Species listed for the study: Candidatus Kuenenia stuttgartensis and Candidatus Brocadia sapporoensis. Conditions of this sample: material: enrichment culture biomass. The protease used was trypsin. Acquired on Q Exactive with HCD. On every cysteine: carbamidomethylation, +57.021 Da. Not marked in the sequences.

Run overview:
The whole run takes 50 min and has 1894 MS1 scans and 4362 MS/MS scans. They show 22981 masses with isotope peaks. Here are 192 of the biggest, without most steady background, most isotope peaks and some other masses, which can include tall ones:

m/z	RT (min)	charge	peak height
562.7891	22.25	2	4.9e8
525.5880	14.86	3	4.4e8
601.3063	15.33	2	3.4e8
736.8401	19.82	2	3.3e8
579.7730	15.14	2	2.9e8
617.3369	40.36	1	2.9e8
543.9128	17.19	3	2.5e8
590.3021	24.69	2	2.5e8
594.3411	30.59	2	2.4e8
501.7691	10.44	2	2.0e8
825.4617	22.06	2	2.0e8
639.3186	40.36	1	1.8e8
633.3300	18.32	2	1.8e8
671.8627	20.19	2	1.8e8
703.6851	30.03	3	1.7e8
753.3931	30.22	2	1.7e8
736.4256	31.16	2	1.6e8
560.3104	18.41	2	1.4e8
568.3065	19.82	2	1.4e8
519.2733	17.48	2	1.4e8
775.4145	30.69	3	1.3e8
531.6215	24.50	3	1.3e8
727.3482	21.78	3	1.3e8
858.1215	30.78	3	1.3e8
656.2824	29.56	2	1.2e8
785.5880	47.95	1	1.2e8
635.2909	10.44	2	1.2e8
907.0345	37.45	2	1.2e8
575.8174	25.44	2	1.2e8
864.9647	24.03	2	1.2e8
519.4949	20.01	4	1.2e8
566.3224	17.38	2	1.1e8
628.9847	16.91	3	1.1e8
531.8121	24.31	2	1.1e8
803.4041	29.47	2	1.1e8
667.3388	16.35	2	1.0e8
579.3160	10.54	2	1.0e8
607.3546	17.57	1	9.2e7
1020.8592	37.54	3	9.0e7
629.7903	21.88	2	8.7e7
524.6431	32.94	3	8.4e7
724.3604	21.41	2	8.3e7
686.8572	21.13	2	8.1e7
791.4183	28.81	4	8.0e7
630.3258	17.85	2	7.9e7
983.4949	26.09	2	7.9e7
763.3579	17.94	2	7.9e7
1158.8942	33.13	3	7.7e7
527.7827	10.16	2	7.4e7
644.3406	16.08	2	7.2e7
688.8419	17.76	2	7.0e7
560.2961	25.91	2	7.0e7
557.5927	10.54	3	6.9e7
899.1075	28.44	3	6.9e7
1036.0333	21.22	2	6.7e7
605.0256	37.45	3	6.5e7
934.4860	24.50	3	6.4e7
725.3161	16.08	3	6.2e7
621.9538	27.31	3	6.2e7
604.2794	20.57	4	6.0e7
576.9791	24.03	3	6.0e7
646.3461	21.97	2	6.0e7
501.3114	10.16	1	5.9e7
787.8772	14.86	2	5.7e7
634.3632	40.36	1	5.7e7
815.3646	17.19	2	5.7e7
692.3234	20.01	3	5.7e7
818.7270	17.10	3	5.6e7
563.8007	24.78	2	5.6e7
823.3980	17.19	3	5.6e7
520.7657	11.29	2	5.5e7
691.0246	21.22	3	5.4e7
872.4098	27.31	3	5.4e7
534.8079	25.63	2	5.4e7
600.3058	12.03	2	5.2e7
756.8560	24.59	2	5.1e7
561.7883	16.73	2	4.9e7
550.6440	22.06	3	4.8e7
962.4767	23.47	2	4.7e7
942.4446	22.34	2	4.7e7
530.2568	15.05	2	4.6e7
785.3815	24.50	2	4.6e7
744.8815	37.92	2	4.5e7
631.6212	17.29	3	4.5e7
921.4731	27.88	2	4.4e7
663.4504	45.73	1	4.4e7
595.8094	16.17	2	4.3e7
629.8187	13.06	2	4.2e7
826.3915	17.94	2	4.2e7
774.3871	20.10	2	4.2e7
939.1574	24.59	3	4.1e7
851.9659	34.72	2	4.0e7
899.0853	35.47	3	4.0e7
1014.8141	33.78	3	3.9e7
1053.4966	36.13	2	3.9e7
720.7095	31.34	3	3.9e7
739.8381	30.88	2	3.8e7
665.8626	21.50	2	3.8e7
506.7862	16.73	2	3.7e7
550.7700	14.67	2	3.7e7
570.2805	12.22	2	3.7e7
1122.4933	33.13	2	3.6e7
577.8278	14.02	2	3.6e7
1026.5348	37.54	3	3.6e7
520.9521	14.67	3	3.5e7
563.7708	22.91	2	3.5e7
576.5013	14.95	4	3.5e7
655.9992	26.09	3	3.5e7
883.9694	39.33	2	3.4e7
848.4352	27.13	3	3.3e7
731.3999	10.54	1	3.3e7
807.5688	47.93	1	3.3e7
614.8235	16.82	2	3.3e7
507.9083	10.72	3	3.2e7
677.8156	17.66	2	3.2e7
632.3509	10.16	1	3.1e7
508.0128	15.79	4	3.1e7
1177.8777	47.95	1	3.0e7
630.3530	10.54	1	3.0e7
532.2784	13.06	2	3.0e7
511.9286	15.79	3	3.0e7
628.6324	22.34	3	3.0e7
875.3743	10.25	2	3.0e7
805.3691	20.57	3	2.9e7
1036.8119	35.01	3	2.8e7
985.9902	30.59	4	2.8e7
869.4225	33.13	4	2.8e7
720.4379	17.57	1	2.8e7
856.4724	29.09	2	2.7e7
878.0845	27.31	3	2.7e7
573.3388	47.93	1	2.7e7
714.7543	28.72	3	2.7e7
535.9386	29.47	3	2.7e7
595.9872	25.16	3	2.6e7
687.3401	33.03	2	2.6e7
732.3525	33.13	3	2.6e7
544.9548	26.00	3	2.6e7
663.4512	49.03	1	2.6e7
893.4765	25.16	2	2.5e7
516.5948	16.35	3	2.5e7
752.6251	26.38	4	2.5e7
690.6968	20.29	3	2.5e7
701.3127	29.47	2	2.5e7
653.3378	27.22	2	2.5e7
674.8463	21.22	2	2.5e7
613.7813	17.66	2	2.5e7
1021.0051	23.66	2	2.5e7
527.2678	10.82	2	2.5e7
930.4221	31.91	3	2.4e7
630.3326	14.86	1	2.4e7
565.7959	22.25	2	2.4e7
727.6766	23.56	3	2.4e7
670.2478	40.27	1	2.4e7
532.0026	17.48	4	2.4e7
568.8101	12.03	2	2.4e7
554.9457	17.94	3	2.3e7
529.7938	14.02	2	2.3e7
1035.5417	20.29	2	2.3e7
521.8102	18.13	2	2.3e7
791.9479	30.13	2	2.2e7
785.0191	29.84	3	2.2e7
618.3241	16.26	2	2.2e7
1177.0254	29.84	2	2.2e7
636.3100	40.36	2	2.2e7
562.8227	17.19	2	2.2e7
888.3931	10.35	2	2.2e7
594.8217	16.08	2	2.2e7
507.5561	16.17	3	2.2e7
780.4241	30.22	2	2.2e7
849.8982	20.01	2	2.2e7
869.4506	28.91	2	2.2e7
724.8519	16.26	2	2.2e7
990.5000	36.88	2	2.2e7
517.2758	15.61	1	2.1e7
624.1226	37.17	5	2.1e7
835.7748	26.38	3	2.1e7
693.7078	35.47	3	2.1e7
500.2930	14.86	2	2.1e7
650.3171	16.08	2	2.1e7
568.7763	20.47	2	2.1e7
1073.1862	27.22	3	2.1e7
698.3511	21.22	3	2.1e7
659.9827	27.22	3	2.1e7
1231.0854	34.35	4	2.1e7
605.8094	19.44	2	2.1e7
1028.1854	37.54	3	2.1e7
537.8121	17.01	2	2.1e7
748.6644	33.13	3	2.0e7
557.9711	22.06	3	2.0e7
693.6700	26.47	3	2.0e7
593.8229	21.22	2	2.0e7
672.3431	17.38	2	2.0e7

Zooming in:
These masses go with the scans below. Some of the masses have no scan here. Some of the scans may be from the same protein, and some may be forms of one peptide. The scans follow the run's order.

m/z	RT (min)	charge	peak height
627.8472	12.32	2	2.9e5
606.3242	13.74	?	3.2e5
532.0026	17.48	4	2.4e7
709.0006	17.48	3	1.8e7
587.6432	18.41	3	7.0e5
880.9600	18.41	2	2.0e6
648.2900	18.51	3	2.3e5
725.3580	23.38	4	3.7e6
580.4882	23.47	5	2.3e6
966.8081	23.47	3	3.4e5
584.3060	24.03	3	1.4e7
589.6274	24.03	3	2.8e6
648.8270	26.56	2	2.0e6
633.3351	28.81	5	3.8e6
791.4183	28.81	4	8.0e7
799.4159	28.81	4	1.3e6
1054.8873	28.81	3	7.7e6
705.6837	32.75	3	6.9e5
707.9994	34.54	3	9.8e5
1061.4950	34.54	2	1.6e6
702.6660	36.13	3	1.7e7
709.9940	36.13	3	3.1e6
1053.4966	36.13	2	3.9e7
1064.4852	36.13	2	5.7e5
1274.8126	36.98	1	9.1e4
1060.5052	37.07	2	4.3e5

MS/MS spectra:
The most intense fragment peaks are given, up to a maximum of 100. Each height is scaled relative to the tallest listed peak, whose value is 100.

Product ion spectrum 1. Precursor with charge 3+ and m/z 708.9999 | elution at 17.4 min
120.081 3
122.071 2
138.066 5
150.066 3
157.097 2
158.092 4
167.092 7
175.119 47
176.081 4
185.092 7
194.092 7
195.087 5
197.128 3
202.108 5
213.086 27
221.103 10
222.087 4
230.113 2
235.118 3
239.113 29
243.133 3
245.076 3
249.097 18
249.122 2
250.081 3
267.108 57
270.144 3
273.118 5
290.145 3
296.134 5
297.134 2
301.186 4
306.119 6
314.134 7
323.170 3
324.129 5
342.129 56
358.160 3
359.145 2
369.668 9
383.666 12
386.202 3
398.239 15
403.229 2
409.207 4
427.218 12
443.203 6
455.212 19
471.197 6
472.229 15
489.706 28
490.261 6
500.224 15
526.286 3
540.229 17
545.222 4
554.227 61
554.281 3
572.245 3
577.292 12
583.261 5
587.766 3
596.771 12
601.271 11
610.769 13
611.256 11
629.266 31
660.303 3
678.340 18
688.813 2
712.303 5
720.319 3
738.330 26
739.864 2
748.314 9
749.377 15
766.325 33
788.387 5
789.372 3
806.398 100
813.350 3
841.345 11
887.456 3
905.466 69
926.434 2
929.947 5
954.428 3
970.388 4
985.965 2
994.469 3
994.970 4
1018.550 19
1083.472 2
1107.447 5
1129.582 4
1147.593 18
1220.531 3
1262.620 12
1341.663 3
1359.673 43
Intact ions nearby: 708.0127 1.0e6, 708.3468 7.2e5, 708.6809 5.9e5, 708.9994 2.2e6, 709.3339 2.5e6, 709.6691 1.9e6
Likeliest peptide: HEGFTGHPDEIVGATSSLDR
Chance of being right: 0.99
From: Hydrazine synthase subunit gamma (kuste2860, Q1Q0T3, Kuenenia stuttgartiensis)
Labelled peaks:
mz,ion
175.119,y1
290.145,y2
403.229,y3
490.261,y4
577.292,y5
678.340,y6
749.377,y7
806.398,y8
905.466,y9
1018.550,y10
1147.593,y11
1262.620,y12
1359.673,y13
929.947,y18++
994.469,y19++
267.108,b2
324.129,b3
471.197,b4
572.245,b5
629.266,b6
766.325,b7
383.666,b7++
489.706,b9++
1107.447,b10
554.227,b10++
1220.531,b11
610.769,b11++
660.303,b12++
688.813,b13++
158.092,y1-NH3
273.118,y2-NH3
386.202,y3-NH3
788.387,y8-H2O
789.372,y8-NH3
887.456,y9-H2O
1129.582,y11-H2O
1341.663,y13-H2O
739.864,y14-H2O++
249.097,b2-H2O
306.119,b3-H2O
611.256,b6-H2O
748.314,b7-H2O
545.222,b10-H2O++
239.113,a2
296.134,a3
443.203,a4
601.271,a6
738.330,a7
157.097,int. VG
167.092,int. GH-CO
185.092,int. PD-CO
195.087,int. GH
213.086,int. PD
230.113,int. GAT
235.118,int. HP
243.133,int. EI
245.076,int. DE
249.122,int. FT
342.129,int. PDE
358.160,int. DEI
455.212,int. PDEI
554.281,int. PDEIV
120.081,imm F
994.970,y19++ isotope

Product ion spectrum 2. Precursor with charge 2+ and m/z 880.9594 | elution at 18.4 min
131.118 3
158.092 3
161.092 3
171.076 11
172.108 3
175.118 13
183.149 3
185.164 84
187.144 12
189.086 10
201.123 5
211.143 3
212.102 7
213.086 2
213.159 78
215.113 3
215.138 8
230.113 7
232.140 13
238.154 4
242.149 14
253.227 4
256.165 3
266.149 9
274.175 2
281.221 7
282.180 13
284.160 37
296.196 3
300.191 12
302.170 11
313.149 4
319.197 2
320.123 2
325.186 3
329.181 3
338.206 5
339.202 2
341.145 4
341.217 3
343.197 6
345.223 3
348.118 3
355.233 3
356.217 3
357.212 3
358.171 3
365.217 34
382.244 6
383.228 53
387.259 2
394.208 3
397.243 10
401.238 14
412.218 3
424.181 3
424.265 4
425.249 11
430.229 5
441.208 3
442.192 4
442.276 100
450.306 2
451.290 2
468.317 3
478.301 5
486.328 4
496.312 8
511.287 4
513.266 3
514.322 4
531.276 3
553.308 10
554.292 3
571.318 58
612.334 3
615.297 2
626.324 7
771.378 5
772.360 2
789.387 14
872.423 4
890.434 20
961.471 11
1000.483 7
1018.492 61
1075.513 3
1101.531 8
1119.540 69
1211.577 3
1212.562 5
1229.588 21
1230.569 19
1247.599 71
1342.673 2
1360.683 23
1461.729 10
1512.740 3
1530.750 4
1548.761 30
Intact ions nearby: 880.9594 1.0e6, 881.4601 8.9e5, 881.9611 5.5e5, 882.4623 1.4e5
Likeliest peptide: VISTIQTGATW(+31.99)EPLGR
Chance of being right: 0.90
From: Hydrazine synthase subunit gamma (kuste2860, Q1Q0T3, Kuenenia stuttgartiensis)
Labelled peaks:
mz,ion
175.118,y1
232.140,y2
345.223,y3
442.276,y4
571.318,y5
789.387,y6
890.434,y7
961.471,y8
1018.492,y9
1119.540,y10
1247.599,y11
1360.683,y12
1461.729,y13
1548.761,y14
213.159,b2
300.191,b3
401.238,b4
514.322,b5
158.092,y1-NH3
215.113,y2-NH3
424.265,y4-H2O
425.249,y4-NH3
553.308,y5-H2O
554.292,y5-NH3
771.378,y6-H2O
772.360,y6-NH3
872.423,y7-H2O
1000.483,y9-H2O
1101.531,y10-H2O
1229.588,y11-H2O
1230.569,y11-NH3
615.297,y11-H2O++
1342.673,y12-H2O
1530.750,y14-H2O
282.180,b3-H2O
383.228,b4-H2O
496.312,b5-H2O
1512.740,b14-NH3
185.164,a2
486.328,a5
161.092,int. ST-CO
171.076,int. ST-H2O
183.149,int. PL-CO
187.144,int. TI-CO
189.086,int. ST
201.123,int. IS
211.143,int. PL
212.102,int. QT-H2O
215.138,int. TI
230.113,int. QT
242.149,int. IQ
284.160,int. IST-H2O
302.170,int. IST
320.123,int. TW(+31.99)
325.186,int. TIQ-H2O
343.197,int. TIQ
348.118,int. W(+31.99)E
358.171,int. QTGA
430.229,int. STIQ

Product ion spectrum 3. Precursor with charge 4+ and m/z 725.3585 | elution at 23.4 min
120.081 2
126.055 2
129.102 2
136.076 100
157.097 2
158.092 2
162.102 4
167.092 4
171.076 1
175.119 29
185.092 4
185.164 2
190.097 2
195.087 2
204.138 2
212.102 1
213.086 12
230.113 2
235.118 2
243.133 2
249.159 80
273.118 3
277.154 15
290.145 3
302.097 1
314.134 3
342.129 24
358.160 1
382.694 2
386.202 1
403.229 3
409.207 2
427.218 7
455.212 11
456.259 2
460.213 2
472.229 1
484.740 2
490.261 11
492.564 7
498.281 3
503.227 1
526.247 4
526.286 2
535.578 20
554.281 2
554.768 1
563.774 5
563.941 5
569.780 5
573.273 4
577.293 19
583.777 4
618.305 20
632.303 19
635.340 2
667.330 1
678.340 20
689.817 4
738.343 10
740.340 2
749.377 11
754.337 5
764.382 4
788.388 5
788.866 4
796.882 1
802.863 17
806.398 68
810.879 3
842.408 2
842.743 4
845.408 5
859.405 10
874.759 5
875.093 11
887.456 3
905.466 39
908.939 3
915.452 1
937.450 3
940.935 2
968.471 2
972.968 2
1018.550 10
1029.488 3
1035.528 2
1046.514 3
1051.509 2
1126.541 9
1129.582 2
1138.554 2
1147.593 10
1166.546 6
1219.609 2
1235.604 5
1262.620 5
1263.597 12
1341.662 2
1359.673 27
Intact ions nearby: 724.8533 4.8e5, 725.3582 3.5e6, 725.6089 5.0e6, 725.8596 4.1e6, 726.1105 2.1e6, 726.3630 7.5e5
Compared with scan 1, the neutral mass is about 773.43 Da heavier. Recurring here: scan 1's y6, y7, y8, y9, y10, y11, y12 and y13. Moved by the same mass, divided by the ion's charge: scan 1's b10++ to 940.935 (b16++ here).
Likeliest peptide: YLPPFRHEGFTGHPDEIVGATSSLDR
Chance of being right: 0.99
From: Hydrazine synthase subunit gamma (kuste2860, Q1Q0T3, Kuenenia stuttgartiensis)
Labelled peaks:
mz,ion
175.119,y1
290.145,y2
403.229,y3
490.261,y4
577.293,y5
678.340,y6
749.377,y7
806.398,y8
905.466,y9
1018.550,y10
1147.593,y11
1262.620,y12
1359.673,y13
842.408,y23+++
874.759,y24+++
277.154,b2
940.935,b16++
158.092,y1-NH3
273.118,y2-NH3
386.202,y3-NH3
788.388,y8-H2O
887.456,y9-H2O
1129.582,y11-H2O
1341.662,y13-H2O
249.159,a2
129.102,int. VG-CO
157.097,int. VG
167.092,int. GH-CO
185.092,int. PD-CO
195.087,int. GH
212.102,int. GAT-H2O
213.086,int. PD
230.113,int. GAT
235.118,int. HP
243.133,int. EI
342.129,int. PDE
358.160,int. DEI
455.212,int. PDEI
498.281,int. PPFR
554.281,int. PDEIV
635.340,int. PPFRH
667.330,int. PFRHE
764.382,int. PPFRHE
120.081,imm F
136.076,imm Y
842.743,y23+++ isotope
875.093,y24+++ isotope

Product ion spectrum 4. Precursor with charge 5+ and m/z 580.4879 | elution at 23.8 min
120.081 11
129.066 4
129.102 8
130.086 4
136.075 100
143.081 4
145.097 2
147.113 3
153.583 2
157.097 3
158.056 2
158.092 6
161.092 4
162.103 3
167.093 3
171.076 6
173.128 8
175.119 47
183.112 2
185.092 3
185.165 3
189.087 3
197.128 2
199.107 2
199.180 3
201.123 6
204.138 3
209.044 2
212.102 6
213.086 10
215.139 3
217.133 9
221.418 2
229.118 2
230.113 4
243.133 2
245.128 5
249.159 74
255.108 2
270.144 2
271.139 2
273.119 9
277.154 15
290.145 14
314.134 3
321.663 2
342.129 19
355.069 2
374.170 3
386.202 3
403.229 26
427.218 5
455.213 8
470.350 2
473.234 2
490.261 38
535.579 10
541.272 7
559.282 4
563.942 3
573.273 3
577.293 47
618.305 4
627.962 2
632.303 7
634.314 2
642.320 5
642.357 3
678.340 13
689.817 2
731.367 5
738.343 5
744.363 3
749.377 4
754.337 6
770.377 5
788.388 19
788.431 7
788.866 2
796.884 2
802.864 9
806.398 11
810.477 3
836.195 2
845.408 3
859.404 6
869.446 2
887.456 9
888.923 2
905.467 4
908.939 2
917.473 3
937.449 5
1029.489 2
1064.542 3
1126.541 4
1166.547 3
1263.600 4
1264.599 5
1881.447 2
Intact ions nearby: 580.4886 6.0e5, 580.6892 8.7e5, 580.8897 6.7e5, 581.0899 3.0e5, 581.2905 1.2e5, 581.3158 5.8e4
Same neutral mass as scan 3, in a different charge state and at about the same time. The peaks in common include that scan's y2, y3, y4, y5, y6, y7, y8 and y9.
Likeliest peptide: YLPPFRHEGFTGHPDEIVGATSSLDR
Chance of being right: 0.90
From: Hydrazine synthase subunit gamma (kuste2860, Q1Q0T3, Kuenenia stuttgartiensis)
Labelled peaks:
mz,ion
175.119,y1
290.145,y2
403.229,y3
490.261,y4
577.293,y5
678.340,y6
749.377,y7
806.398,y8
905.467,y9
277.154,b2
770.377,b13++
158.092,y1-NH3
273.119,y2-NH3
386.202,y3-NH3
473.234,y4-NH3
559.282,y5-H2O
731.367,y7-H2O
788.388,y8-H2O
887.456,y9-H2O
249.159,a2
129.066,int. GA
129.102,int. VG-CO
157.097,int. VG
161.092,int. TS-CO
171.076,int. TS-H2O
173.128,int. SL-CO
183.112,int. SL-H2O
185.092,int. PD-CO
189.087,int. TS
201.123,int. SL
212.102,int. GAT-H2O
213.086,int. PD
215.139,int. EI-CO
217.133,int. PF-CO
229.118,int. LD
230.113,int. GAT
243.133,int. EI
245.128,int. PF
342.129,int. PDE
455.213,int. PDEI
120.081,imm F
136.075,imm Y

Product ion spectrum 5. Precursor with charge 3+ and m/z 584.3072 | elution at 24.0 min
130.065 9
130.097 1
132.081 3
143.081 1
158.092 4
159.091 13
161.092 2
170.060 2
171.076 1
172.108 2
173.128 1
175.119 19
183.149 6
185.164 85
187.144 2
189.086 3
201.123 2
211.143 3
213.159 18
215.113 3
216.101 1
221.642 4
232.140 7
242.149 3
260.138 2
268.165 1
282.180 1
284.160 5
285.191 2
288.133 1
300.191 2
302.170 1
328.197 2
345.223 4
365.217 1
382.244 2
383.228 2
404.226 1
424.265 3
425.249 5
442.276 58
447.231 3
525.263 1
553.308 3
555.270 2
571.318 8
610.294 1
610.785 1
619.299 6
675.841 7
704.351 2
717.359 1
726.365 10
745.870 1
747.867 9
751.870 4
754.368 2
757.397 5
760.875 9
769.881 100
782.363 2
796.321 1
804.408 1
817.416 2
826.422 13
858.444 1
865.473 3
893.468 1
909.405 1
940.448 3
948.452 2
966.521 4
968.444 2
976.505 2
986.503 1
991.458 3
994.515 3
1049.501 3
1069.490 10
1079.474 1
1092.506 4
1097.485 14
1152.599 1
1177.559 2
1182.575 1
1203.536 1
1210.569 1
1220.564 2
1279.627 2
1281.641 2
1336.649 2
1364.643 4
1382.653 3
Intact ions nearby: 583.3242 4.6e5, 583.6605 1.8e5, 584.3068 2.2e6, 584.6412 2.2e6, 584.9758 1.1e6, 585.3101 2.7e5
Likeliest peptide: no confident match

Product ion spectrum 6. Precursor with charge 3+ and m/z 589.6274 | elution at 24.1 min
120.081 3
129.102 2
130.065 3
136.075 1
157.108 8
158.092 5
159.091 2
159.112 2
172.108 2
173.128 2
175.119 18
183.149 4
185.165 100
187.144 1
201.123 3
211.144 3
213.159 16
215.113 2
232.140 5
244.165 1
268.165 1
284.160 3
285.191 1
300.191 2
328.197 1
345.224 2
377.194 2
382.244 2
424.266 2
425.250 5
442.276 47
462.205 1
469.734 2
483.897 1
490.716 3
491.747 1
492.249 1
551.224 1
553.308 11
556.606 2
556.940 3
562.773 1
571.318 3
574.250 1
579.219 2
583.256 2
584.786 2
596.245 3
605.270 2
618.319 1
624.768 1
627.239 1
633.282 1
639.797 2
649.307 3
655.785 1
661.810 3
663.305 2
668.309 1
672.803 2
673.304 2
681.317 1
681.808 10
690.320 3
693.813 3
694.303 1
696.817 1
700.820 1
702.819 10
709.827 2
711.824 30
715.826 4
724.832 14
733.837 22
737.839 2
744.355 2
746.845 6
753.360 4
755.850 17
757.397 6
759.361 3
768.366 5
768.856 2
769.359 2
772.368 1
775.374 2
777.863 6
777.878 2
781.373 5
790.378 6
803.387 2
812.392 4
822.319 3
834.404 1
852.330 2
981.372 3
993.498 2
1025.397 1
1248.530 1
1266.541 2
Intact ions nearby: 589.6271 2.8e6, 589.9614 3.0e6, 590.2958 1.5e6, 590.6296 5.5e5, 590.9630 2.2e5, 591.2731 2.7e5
Likeliest peptide: unidentified

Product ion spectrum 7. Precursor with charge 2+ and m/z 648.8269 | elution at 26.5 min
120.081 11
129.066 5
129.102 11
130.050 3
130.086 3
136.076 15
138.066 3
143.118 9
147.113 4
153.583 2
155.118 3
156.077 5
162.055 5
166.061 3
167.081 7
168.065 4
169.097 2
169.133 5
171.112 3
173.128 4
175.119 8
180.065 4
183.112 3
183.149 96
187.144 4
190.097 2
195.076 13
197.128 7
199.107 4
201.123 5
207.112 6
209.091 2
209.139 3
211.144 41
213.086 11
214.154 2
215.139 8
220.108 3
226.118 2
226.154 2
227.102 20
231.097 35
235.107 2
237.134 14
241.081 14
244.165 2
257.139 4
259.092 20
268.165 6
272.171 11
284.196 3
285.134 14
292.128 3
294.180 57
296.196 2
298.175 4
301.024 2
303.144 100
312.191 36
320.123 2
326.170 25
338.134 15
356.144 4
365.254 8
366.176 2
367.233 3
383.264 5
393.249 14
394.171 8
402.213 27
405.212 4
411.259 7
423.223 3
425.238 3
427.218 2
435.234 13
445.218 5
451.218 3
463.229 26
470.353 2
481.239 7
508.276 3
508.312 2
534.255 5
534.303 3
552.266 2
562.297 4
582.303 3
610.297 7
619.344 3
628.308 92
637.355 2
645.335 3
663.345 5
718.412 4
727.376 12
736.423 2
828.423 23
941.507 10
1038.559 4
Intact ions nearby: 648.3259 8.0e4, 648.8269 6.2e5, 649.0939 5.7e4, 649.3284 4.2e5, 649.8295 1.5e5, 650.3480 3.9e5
Likeliest peptide: EEPLTVPEVHF
Chance of being right: 0.99
From: Hydrazine synthase subunit gamma (kuste2860, Q1Q0T3, Kuenenia stuttgartiensis)
Labelled peaks:
mz,ion
303.144,y2
402.213,y3
628.308,y5
727.376,y6
828.423,y7
941.507,y8
1038.559,y9
259.092,b2
356.144,b3
285.134,y2-H2O
610.297,y5-H2O
241.081,b2-H2O
338.134,b3-H2O
451.218,b4-H2O
552.266,b5-H2O
231.097,a2
294.180,int. PLT-H2O
298.175,int. TVP
312.191,int. PLT
326.170,int. VPE
366.176,int. EVH
411.259,int. PLTV
425.238,int. VPEV
427.218,int. TVPE
463.229,int. PEVH
508.312,int. PLTVP
637.355,int. PLTVPE
120.081,imm F

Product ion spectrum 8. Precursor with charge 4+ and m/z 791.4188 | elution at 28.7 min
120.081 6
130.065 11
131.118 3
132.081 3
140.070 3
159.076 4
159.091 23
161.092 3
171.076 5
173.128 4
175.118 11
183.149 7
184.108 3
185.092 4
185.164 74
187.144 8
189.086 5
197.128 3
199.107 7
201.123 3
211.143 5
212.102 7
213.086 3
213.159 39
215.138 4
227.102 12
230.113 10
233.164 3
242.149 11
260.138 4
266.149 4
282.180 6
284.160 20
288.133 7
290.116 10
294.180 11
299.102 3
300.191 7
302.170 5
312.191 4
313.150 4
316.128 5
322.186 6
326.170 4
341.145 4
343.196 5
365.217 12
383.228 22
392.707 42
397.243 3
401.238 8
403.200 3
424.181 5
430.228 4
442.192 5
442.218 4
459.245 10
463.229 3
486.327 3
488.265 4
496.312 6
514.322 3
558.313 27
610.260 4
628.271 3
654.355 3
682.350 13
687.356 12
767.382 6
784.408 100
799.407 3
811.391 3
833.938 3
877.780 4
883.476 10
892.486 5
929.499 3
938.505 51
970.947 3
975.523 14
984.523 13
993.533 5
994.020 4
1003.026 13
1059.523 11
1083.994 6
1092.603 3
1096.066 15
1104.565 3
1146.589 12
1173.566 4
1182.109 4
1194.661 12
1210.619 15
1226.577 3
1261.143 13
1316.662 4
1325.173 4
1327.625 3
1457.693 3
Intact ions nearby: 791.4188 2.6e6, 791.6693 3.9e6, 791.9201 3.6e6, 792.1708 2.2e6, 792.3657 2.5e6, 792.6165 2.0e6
Relative to scan 2, this peptide measures about 1401.74 Da heavier. Recurring here: scan 2's b2, b3, b4, b5 and y1.
Likeliest peptide: VISTIQTGATWEPLGREEPLTVPEVHFR
Chance of being right: 0.99
From: Hydrazine synthase subunit gamma (kuste2860, Q1Q0T3, Kuenenia stuttgartiensis)
Labelled peaks:
mz,ion
175.118,y1
322.186,y2
459.245,y3
558.313,y4
687.356,y5
784.408,y6
392.707,y6++
883.476,y7
984.523,y8
1194.661,y10
938.505,y16++
1003.026,y17++
1096.066,y18++
1146.589,y19++
1182.109,y20++
1210.619,y21++
1261.143,y22++
1325.173,y23++
213.159,b2
300.191,b3
401.238,b4
514.322,b5
442.218,y3-NH3
767.382,y6-NH3
929.499,y16-H2O++
994.020,y17-H2O++
1316.662,y23-NH3++
282.180,b3-H2O
383.228,b4-H2O
496.312,b5-H2O
185.164,a2
486.327,a5
159.076,int. TG
161.092,int. ST-CO
171.076,int. ST-H2O
173.128,int. IS-CO
183.149,int. PL-CO
187.144,int. TI-CO
189.086,int. ST
197.128,int. VP
199.107,int. EP-CO
201.123,int. IS
211.143,int. PL
212.102,int. QT-H2O
215.138,int. TI
227.102,int. EP
230.113,int. QT
242.149,int. IQ
260.138,int. TW-CO
284.160,int. IST-H2O
288.133,int. TW
294.180,int. PLT-H2O
302.170,int. IST
312.191,int. PLT
316.128,int. WE
326.170,int. VPE
343.196,int. TIQ
430.228,int. STIQ
463.229,int. PEVH
682.350,int. PLGREE
120.081,imm F
159.091,imm W

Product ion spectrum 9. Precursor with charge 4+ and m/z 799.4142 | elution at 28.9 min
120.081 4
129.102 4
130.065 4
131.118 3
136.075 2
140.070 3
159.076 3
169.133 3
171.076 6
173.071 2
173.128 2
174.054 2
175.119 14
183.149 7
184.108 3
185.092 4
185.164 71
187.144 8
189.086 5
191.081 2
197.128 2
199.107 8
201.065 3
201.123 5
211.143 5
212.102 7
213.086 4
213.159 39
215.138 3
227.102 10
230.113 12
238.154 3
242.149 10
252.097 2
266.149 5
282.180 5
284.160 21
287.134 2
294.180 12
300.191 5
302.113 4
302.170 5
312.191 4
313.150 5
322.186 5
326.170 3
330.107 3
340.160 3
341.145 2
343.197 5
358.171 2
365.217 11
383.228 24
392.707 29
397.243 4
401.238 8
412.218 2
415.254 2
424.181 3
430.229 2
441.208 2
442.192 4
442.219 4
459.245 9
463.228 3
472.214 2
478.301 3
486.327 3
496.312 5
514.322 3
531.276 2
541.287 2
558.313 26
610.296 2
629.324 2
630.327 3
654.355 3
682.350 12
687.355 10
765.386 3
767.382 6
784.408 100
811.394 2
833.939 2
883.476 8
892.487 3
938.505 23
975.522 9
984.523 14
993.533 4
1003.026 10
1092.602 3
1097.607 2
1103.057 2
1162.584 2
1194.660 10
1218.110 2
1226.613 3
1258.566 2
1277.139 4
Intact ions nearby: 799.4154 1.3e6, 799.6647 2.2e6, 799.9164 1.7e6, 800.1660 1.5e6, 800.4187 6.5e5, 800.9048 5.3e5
Relative to scan 8, the neutral mass is about 31.98 Da heavier. Recurring here: that scan's y5, y6, y6++, y7, y8, y10, y16++ and y17++. Moved by the same mass, divided by the ion's charge: scan 8's y19++ to 1162.584, y21++ to 1226.613, y22++ to 1277.139.
Likeliest peptide: VISTIQTGATW(+31.99)EPLGREEPLTVPEVHFR
Chance of being right: 0.85
Not ruled out: something else (prob. 0.15)
From: Hydrazine synthase subunit gamma (kuste2860, Q1Q0T3, Kuenenia stuttgartiensis)
Labelled peaks:
mz,ion
175.119,y1
322.186,y2
459.245,y3
558.313,y4
687.355,y5
784.408,y6
392.707,y6++
883.476,y7
984.523,y8
1097.607,y9
1194.660,y10
938.505,y16++
1003.026,y17++
1162.584,y19++
1226.613,y21++
1277.139,y22++
213.159,b2
300.191,b3
401.238,b4
514.322,b5
442.219,y3-NH3
541.287,y4-NH3
767.382,y6-NH3
1103.057,y18-H2O++
1218.110,y21-NH3++
282.180,b3-H2O
383.228,b4-H2O
496.312,b5-H2O
185.164,a2
486.327,a5
159.076,int. TG
169.133,int. VP-CO
171.076,int. ST-H2O
173.128,int. IS-CO
183.149,int. PL-CO
187.144,int. TI-CO
189.086,int. ST
197.128,int. VP
199.107,int. EP-CO
201.123,int. IS
211.143,int. PL
212.102,int. QT-H2O
215.138,int. TI
227.102,int. EP
230.113,int. QT
242.149,int. IQ
284.160,int. IST-H2O
287.134,int. QTG
294.180,int. PLT-H2O
302.170,int. IST
312.191,int. PLT
326.170,int. VPE
343.197,int. TIQ
358.171,int. QTGA
415.254,int. ISTI
430.229,int. STIQ
463.228,int. PEVH
472.214,int. GREE
610.296,int. PEVHF
682.350,int. PLGREE
120.081,imm F

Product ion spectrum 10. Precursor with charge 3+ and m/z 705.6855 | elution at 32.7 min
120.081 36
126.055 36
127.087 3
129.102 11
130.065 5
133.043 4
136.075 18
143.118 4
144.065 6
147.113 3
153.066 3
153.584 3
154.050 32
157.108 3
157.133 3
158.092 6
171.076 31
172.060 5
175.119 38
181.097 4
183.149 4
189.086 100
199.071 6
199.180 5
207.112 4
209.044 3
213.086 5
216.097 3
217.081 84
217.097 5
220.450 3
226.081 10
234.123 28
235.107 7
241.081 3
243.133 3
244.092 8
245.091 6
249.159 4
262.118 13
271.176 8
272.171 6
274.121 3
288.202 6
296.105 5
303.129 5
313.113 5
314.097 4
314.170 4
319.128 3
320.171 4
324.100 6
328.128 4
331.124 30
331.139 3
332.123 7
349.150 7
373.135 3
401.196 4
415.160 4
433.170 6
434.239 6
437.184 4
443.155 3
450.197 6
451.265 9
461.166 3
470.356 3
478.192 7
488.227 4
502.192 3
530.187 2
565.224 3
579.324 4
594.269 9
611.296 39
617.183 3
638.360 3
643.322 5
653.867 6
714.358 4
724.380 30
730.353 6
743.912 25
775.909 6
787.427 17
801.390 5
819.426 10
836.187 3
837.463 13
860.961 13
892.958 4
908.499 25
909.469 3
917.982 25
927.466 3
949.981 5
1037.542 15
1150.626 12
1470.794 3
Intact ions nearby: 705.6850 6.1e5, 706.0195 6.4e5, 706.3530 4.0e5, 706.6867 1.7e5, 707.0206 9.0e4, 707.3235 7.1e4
Likeliest peptide: SENFSPM(+15.99)RLEALICYIR
Chance of being right: 0.99
From: Hydrazine synthase subunit gamma (kuste2860, Q1Q0T3, Kuenenia stuttgartiensis)
Labelled peaks:
mz,ion
175.119,y1
288.202,y2
451.265,y3
611.296,y4
724.380,y5
837.463,y6
908.499,y7
1037.542,y8
1150.626,y9
653.867,y10++
775.909,y12++
819.426,y13++
892.958,y14++
949.981,y15++
217.081,b2
331.124,b3
478.192,b4
565.224,b5
157.108,y1-H2O
158.092,y1-NH3
271.176,y2-NH3
434.239,y3-NH3
594.269,y4-NH3
743.912,y12-CH4SO++
787.427,y13-CH4SO++
860.961,y14-CH4SO++
917.982,y15-CH4SO++
199.071,b2-H2O
313.113,b3-H2O
314.097,b3-NH3
461.166,b4-NH3
189.086,a2
303.129,a3
450.197,a4
207.112,int. FS-CO
216.097,int. EN-CO
217.097,int. FS-H2O
226.081,int. EN-H2O
234.123,int. NF-CO
235.107,int. FS
243.133,int. LE
244.092,int. EN
262.118,int. NF
274.121,int. IC
296.105,int. CY-CO
314.170,int. LEA
324.100,int. CY
331.139,int. NFS-H2O
349.150,int. NFS
401.196,int. PM(+15.99)R
437.184,int. ICY
488.227,int. SPM(+15.99)R
643.322,int. PM(+15.99)RLE
714.358,int. PM(+15.99)RLEA
120.081,imm F
133.043,imm C(cam)
136.075,imm Y

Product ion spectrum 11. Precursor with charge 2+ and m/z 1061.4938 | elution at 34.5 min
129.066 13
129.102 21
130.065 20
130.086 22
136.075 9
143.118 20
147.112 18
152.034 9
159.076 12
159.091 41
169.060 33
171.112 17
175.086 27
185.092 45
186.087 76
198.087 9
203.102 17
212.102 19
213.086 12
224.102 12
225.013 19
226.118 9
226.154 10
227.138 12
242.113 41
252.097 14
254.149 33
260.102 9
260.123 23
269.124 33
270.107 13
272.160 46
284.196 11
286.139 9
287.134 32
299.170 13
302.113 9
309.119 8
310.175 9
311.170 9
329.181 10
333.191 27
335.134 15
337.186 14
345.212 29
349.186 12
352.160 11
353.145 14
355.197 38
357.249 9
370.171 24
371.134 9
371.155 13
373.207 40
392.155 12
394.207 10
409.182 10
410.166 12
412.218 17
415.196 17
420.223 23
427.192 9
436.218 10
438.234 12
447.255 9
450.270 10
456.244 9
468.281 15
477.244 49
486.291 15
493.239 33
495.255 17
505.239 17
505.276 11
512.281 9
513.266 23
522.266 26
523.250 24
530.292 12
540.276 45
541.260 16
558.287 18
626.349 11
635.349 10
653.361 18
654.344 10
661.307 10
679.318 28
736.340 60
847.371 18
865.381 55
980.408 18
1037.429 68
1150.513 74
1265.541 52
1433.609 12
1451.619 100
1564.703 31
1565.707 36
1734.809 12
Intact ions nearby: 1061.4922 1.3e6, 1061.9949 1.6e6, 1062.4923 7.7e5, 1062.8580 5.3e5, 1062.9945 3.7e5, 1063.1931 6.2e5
Likeliest peptide: GQTTGLIWDLGDEGW(+15.99)GSWK
Chance of being right: 0.65
Not ruled out: GQTTGLIWDLGDEGWGSW(+15.99)K (prob. 0.05); something else (prob. 0.30)
Localization is not certain.
From: Hydrazine synthase subunit gamma (kuste2860, Q1Q0T3, Kuenenia stuttgartiensis), if the peptide is right
Labelled peaks, assuming the first:
mz,ion
147.112,y1
333.191,y2
420.223,y3
477.244,y4
679.318,y5
736.340,y6
865.381,y7
980.408,y8
1037.429,y9
1150.513,y10
1265.541,y11
1451.619,y12
1564.703,y13
1734.809,y15
186.087,b2
287.134,b3
558.287,b6
129.102,y1-H2O
130.086,y1-NH3
661.307,y5-H2O
847.371,y7-H2O
1433.609,y12-H2O
169.060,b2-NH3
269.124,b3-H2O
270.107,b3-NH3
370.171,b4-H2O
371.155,b4-NH3
427.192,b5-H2O
540.276,b6-H2O
541.260,b6-NH3
653.361,b7-H2O
654.344,b7-NH3
530.292,a6
143.118,int. GL-CO
159.076,int. TG
171.112,int. GL
185.092,int. TT-H2O
203.102,int. TT
242.113,int. TTG-H2O
254.149,int. TGL-H2O
260.102,int. GW(+15.99)
260.123,int. TTG
272.160,int. TGL
284.196,int. GLI
286.139,int. DLG
302.113,int. WD
373.207,int. TTGL
415.196,int. IWD
159.091,imm W
1565.707,y13 isotope

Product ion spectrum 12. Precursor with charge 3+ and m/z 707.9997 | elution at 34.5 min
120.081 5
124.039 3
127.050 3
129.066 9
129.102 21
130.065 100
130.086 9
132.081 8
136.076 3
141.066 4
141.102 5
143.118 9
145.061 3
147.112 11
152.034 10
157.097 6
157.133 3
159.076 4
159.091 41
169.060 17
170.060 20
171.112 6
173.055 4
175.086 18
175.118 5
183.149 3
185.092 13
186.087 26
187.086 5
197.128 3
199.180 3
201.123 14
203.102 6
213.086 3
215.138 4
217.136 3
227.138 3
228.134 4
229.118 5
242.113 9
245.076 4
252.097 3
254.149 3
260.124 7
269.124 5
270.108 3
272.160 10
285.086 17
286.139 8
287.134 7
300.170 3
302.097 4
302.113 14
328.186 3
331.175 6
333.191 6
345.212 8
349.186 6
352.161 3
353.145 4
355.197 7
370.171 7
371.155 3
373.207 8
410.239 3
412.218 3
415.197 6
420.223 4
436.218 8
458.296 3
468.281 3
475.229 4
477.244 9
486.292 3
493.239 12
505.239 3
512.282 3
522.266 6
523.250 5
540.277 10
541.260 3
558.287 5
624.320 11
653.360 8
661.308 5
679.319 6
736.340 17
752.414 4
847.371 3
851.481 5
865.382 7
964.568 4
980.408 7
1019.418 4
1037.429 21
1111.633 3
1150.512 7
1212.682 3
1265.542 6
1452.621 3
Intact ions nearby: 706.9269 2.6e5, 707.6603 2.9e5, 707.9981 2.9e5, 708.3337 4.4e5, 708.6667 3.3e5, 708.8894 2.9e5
Likeliest peptide: GQTTGLIWDLGDEGWGSW(+15.99)K
Chance of being right: 0.75
Not ruled out: something else (prob. 0.25)
From: Hydrazine synthase subunit gamma (kuste2860, Q1Q0T3, Kuenenia stuttgartiensis), if the peptide is right
Labelled peaks:
mz,ion
147.112,y1
349.186,y2
436.218,y3
493.239,y4
679.319,y5
736.340,y6
865.382,y7
980.408,y8
1037.429,y9
1150.512,y10
1265.542,y11
186.087,b2
287.134,b3
558.287,b6
129.102,y1-H2O
130.086,y1-NH3
331.175,y2-H2O
475.229,y4-H2O
661.308,y5-H2O
847.371,y7-H2O
1019.418,y9-H2O
169.060,b2-NH3
269.124,b3-H2O
270.108,b3-NH3
370.171,b4-H2O
371.155,b4-NH3
540.277,b6-H2O
541.260,b6-NH3
653.360,b7-H2O
242.113,int. TTG-H2O
254.149,int. TGL-H2O
260.124,int. TTG
272.160,int. TGL
286.139,int. DLG
302.097,int. GDE
373.207,int. TTGL
415.197,int. IWD
159.091,imm W

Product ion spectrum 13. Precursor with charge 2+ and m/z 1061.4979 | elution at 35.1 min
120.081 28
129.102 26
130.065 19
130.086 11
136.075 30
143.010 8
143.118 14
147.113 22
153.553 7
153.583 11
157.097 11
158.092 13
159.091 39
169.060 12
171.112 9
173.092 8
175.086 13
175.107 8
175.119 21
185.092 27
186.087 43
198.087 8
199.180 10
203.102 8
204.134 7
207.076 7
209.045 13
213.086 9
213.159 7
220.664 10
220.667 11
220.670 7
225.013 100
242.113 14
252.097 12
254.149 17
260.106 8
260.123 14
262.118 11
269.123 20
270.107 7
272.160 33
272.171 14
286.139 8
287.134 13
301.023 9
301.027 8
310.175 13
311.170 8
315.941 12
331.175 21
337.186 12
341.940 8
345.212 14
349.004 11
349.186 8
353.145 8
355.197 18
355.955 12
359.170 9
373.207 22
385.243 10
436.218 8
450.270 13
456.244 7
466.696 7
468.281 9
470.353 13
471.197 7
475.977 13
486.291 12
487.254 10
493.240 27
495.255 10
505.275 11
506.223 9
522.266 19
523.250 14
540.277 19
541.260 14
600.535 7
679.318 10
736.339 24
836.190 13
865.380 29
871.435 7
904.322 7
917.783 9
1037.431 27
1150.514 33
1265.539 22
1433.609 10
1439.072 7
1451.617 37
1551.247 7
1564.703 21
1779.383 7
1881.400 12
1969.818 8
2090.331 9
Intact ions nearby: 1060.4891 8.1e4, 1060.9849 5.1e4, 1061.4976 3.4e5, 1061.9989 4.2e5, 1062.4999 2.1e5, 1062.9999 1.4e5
Likeliest peptide: GQTTGLIWDLGDEGWGSW(+15.99)K
Chance of being right: 0.90
From: Hydrazine synthase subunit gamma (kuste2860, Q1Q0T3, Kuenenia stuttgartiensis)
Labelled peaks:
mz,ion
147.113,y1
349.186,y2
436.218,y3
493.240,y4
679.318,y5
736.339,y6
865.380,y7
1037.431,y9
1150.514,y10
1265.539,y11
1451.617,y12
1564.703,y13
186.087,b2
287.134,b3
129.102,y1-H2O
130.086,y1-NH3
331.175,y2-H2O
1433.609,y12-H2O
169.060,b2-NH3
269.123,b3-H2O
270.107,b3-NH3
540.277,b6-H2O
541.260,b6-NH3
158.092,a2
242.113,int. TTG-H2O
254.149,int. TGL-H2O
260.123,int. TTG
272.160,int. TGL
286.139,int. DLG
373.207,int. TTGL
385.243,int. TGLI
159.091,imm W

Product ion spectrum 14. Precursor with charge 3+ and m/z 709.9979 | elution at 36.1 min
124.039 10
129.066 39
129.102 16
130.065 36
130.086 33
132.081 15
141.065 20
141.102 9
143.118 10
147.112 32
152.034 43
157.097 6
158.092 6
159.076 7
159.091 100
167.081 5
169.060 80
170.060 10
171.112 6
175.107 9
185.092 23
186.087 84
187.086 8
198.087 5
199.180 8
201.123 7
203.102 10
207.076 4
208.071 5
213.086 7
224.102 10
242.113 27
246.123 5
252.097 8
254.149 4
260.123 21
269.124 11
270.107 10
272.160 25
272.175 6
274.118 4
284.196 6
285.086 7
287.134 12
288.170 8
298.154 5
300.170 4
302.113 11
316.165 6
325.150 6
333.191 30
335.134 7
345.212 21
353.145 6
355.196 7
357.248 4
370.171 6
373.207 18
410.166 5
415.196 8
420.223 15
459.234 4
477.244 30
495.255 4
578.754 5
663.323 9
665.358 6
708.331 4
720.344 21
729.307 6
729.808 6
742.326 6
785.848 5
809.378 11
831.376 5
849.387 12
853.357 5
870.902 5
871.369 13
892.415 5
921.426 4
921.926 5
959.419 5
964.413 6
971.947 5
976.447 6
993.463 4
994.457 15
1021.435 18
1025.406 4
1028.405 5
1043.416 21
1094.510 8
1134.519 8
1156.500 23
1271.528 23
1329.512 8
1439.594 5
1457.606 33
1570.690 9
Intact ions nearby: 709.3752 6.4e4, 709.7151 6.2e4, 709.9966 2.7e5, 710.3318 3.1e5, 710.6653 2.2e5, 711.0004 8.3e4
Compared with scan 13, the neutral mass is about 5.99 Da heavier. Shared peaks include scan 13's b2, b3 and y1. Shifted by that mass: scan 13's y7 to 871.369, y9 to 1043.416, y10 to 1156.500, y11 to 1271.528, y12 to 1457.606.
Likeliest peptide: GQTTGLIWDLGDEGWGSWK and a sodium ion in place of a proton (+21.982 Da), position not fixed by the fragments
Chance of being right: 0.90
From: Hydrazine synthase subunit gamma (kuste2860, Q1Q0T3, Kuenenia stuttgartiensis)
Labelled peaks:
mz,ion
147.112,y1
333.191,y2
420.223,y3
477.244,y4
663.323,y5
720.344,y6
871.369,y7
1043.416,y9
1156.500,y10
578.754,y10++
1271.528,y11
1457.606,y12
729.307,y12++
1570.690,y13
785.848,y13++
870.902,y15++
921.426,y16++
971.947,y17++
186.087,b2
287.134,b3
129.102,y1-H2O
130.086,y1-NH3
316.165,y2-NH3
459.234,y4-H2O
853.357,y7-H2O
1025.406,y9-H2O
1439.594,y12-H2O
169.060,b2-NH3
269.124,b3-H2O
270.107,b3-NH3
370.171,b4-H2O
158.092,a2
141.065,int. TG-H2O
143.118,int. GL-CO
159.076,int. TG
171.112,int. GL
175.107,int. TT-CO
185.092,int. TT-H2O
203.102,int. TT
242.113,int. TTG-H2O
246.123,int. SW-CO
254.149,int. TGL-H2O
260.123,int. TTG
272.160,int. TGL
272.175,int. IW-CO
274.118,int. SW
284.196,int. GLI
300.170,int. IW
302.113,int. WD
373.207,int. TTGL
415.196,int. IWD
159.091,imm W
729.808,y12++ isotope
921.926,y16++ isotope

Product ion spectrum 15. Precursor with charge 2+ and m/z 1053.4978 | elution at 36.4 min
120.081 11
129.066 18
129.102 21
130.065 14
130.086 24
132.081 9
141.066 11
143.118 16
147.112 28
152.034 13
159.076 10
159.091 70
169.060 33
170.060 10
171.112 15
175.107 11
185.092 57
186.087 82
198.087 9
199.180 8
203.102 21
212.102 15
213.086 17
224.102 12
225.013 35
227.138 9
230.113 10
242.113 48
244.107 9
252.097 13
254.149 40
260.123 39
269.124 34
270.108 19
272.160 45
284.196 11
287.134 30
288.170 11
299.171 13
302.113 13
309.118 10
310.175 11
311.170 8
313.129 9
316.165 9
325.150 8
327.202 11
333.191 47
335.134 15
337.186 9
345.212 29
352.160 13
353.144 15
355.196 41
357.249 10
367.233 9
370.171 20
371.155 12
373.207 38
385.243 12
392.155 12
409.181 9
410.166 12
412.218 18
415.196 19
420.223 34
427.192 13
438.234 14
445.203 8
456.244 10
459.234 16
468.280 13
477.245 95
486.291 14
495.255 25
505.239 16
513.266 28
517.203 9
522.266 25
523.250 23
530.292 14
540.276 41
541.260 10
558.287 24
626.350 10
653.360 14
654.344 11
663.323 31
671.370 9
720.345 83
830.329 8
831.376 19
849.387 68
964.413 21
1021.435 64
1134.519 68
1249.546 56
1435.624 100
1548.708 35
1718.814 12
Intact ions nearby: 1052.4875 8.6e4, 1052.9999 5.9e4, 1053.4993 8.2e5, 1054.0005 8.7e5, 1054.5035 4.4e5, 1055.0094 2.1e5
Compared with scan 13, the neutral mass is about 16.00 Da lighter. Recurring here: scan 13's b2, b3 and y1. Moved by the same mass: scan 13's y2 to 333.191, y3 to 420.223, y4 to 477.245, y5 to 663.323, y6 to 720.345.
Likeliest peptide: GQTTGLIWDLGDEGWGSWK
Chance of being right: 0.99
From: Hydrazine synthase subunit gamma (kuste2860, Q1Q0T3, Kuenenia stuttgartiensis)
Labelled peaks:
mz,ion
147.112,y1
333.191,y2
420.223,y3
477.245,y4
663.323,y5
720.345,y6
849.387,y7
964.413,y8
1021.435,y9
1134.519,y10
1249.546,y11
1435.624,y12
1548.708,y13
1718.814,y15
186.087,b2
287.134,b3
445.203,b5
558.287,b6
671.370,b7
129.102,y1-H2O
130.086,y1-NH3
316.165,y2-NH3
459.234,y4-H2O
831.376,y7-H2O
169.060,b2-NH3
269.124,b3-H2O
270.108,b3-NH3
370.171,b4-H2O
371.155,b4-NH3
427.192,b5-H2O
540.276,b6-H2O
541.260,b6-NH3
653.360,b7-H2O
654.344,b7-NH3
530.292,a6
141.066,int. TG-H2O
143.118,int. GL-CO
159.076,int. TG
171.112,int. GL
175.107,int. TT-CO
185.092,int. TT-H2O
203.102,int. TT
212.102,int. QT-H2O
230.113,int. QT
242.113,int. TTG-H2O
244.107,int. GW
254.149,int. TGL-H2O
260.123,int. TTG
272.160,int. TGL
284.196,int. GLI
302.113,int. WD
373.207,int. TTGL
385.243,int. TGLI
415.196,int. IWD
159.091,imm W

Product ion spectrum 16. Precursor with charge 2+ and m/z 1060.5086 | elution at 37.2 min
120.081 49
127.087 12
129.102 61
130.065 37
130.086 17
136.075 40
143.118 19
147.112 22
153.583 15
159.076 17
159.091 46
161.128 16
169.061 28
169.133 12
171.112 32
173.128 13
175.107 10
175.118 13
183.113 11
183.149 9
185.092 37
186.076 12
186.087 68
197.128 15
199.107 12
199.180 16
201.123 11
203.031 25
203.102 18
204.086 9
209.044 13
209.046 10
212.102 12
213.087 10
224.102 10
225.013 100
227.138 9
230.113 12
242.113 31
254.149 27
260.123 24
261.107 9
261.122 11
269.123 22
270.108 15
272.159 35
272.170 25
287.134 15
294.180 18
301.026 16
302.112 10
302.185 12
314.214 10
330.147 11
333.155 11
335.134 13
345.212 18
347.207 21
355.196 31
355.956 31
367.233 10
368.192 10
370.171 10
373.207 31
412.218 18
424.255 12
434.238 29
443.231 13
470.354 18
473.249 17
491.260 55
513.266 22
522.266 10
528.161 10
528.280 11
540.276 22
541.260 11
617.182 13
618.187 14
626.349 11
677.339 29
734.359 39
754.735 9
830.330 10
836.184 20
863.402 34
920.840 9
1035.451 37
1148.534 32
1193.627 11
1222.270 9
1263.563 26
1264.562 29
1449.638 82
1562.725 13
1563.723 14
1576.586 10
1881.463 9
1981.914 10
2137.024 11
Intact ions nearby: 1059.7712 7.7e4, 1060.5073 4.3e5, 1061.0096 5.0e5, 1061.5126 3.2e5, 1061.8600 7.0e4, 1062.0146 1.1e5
Likeliest peptide: unassigned

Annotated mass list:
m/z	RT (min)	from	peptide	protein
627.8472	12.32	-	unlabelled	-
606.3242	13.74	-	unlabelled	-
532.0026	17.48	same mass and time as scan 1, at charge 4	HEGFTGHPDEIVGATSSLDR	kuste2860
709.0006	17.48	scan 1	HEGFTGHPDEIVGATSSLDR	kuste2860
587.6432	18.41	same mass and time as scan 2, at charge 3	VISTIQTGATW(+31.99)EPLGR	kuste2860
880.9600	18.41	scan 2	VISTIQTGATW(+31.99)EPLGR	kuste2860
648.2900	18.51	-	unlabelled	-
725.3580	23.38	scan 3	YLPPFRHEGFTGHPDEIVGATSSLDR	kuste2860
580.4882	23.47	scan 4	YLPPFRHEGFTGHPDEIVGATSSLDR	kuste2860
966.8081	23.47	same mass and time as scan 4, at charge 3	YLPPFRHEGFTGHPDEIVGATSSLDR	kuste2860
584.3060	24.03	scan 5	unlabelled	-
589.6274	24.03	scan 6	unlabelled	-
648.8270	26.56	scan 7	EEPLTVPEVHF	kuste2860
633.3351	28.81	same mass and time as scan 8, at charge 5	VISTIQTGATWEPLGREEPLTVPEVHFR	kuste2860
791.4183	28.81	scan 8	VISTIQTGATWEPLGREEPLTVPEVHFR	kuste2860
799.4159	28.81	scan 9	VISTIQTGATW(+31.99)EPLGREEPLTVPEVHFR	kuste2860
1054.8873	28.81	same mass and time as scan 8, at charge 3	VISTIQTGATWEPLGREEPLTVPEVHFR	kuste2860
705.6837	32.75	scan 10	SENFSPM(+15.99)RLEALICYIR	kuste2860
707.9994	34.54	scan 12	GQTTGLIWDLGDEGWGSW(+15.99)K (uncertain)	kuste2860, if the peptide is right
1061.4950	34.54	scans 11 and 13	GQTTGLIWDLGDEGWGSW(+15.99)K	kuste2860
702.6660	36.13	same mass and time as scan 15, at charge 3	GQTTGLIWDLGDEGWGSWK	kuste2860
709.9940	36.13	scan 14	GQTTGLIWDLGDEGWGSWK + a sodium ion in place of a proton (+21.982 Da) (site open)	kuste2860
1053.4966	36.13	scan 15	GQTTGLIWDLGDEGWGSWK	kuste2860
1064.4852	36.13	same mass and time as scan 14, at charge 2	GQTTGLIWDLGDEGWGSWK with a sodium ion in place of a proton (+21.982 Da) (unlocalised)	kuste2860
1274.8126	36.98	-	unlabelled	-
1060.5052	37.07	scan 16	unlabelled	-

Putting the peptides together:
- Scans 1, 2, 3, 4, 7, 8, 9, 10, 13, 14 and 15: 7 peptides of Hydrazine synthase subunit gamma (kuste2860, Q1Q0T3, Kuenenia stuttgartiensis). These scans cover residues 44-71, 110-128, 138-163 and 175-191 of its 353 residues. Scans 11 and 12 may belong here too.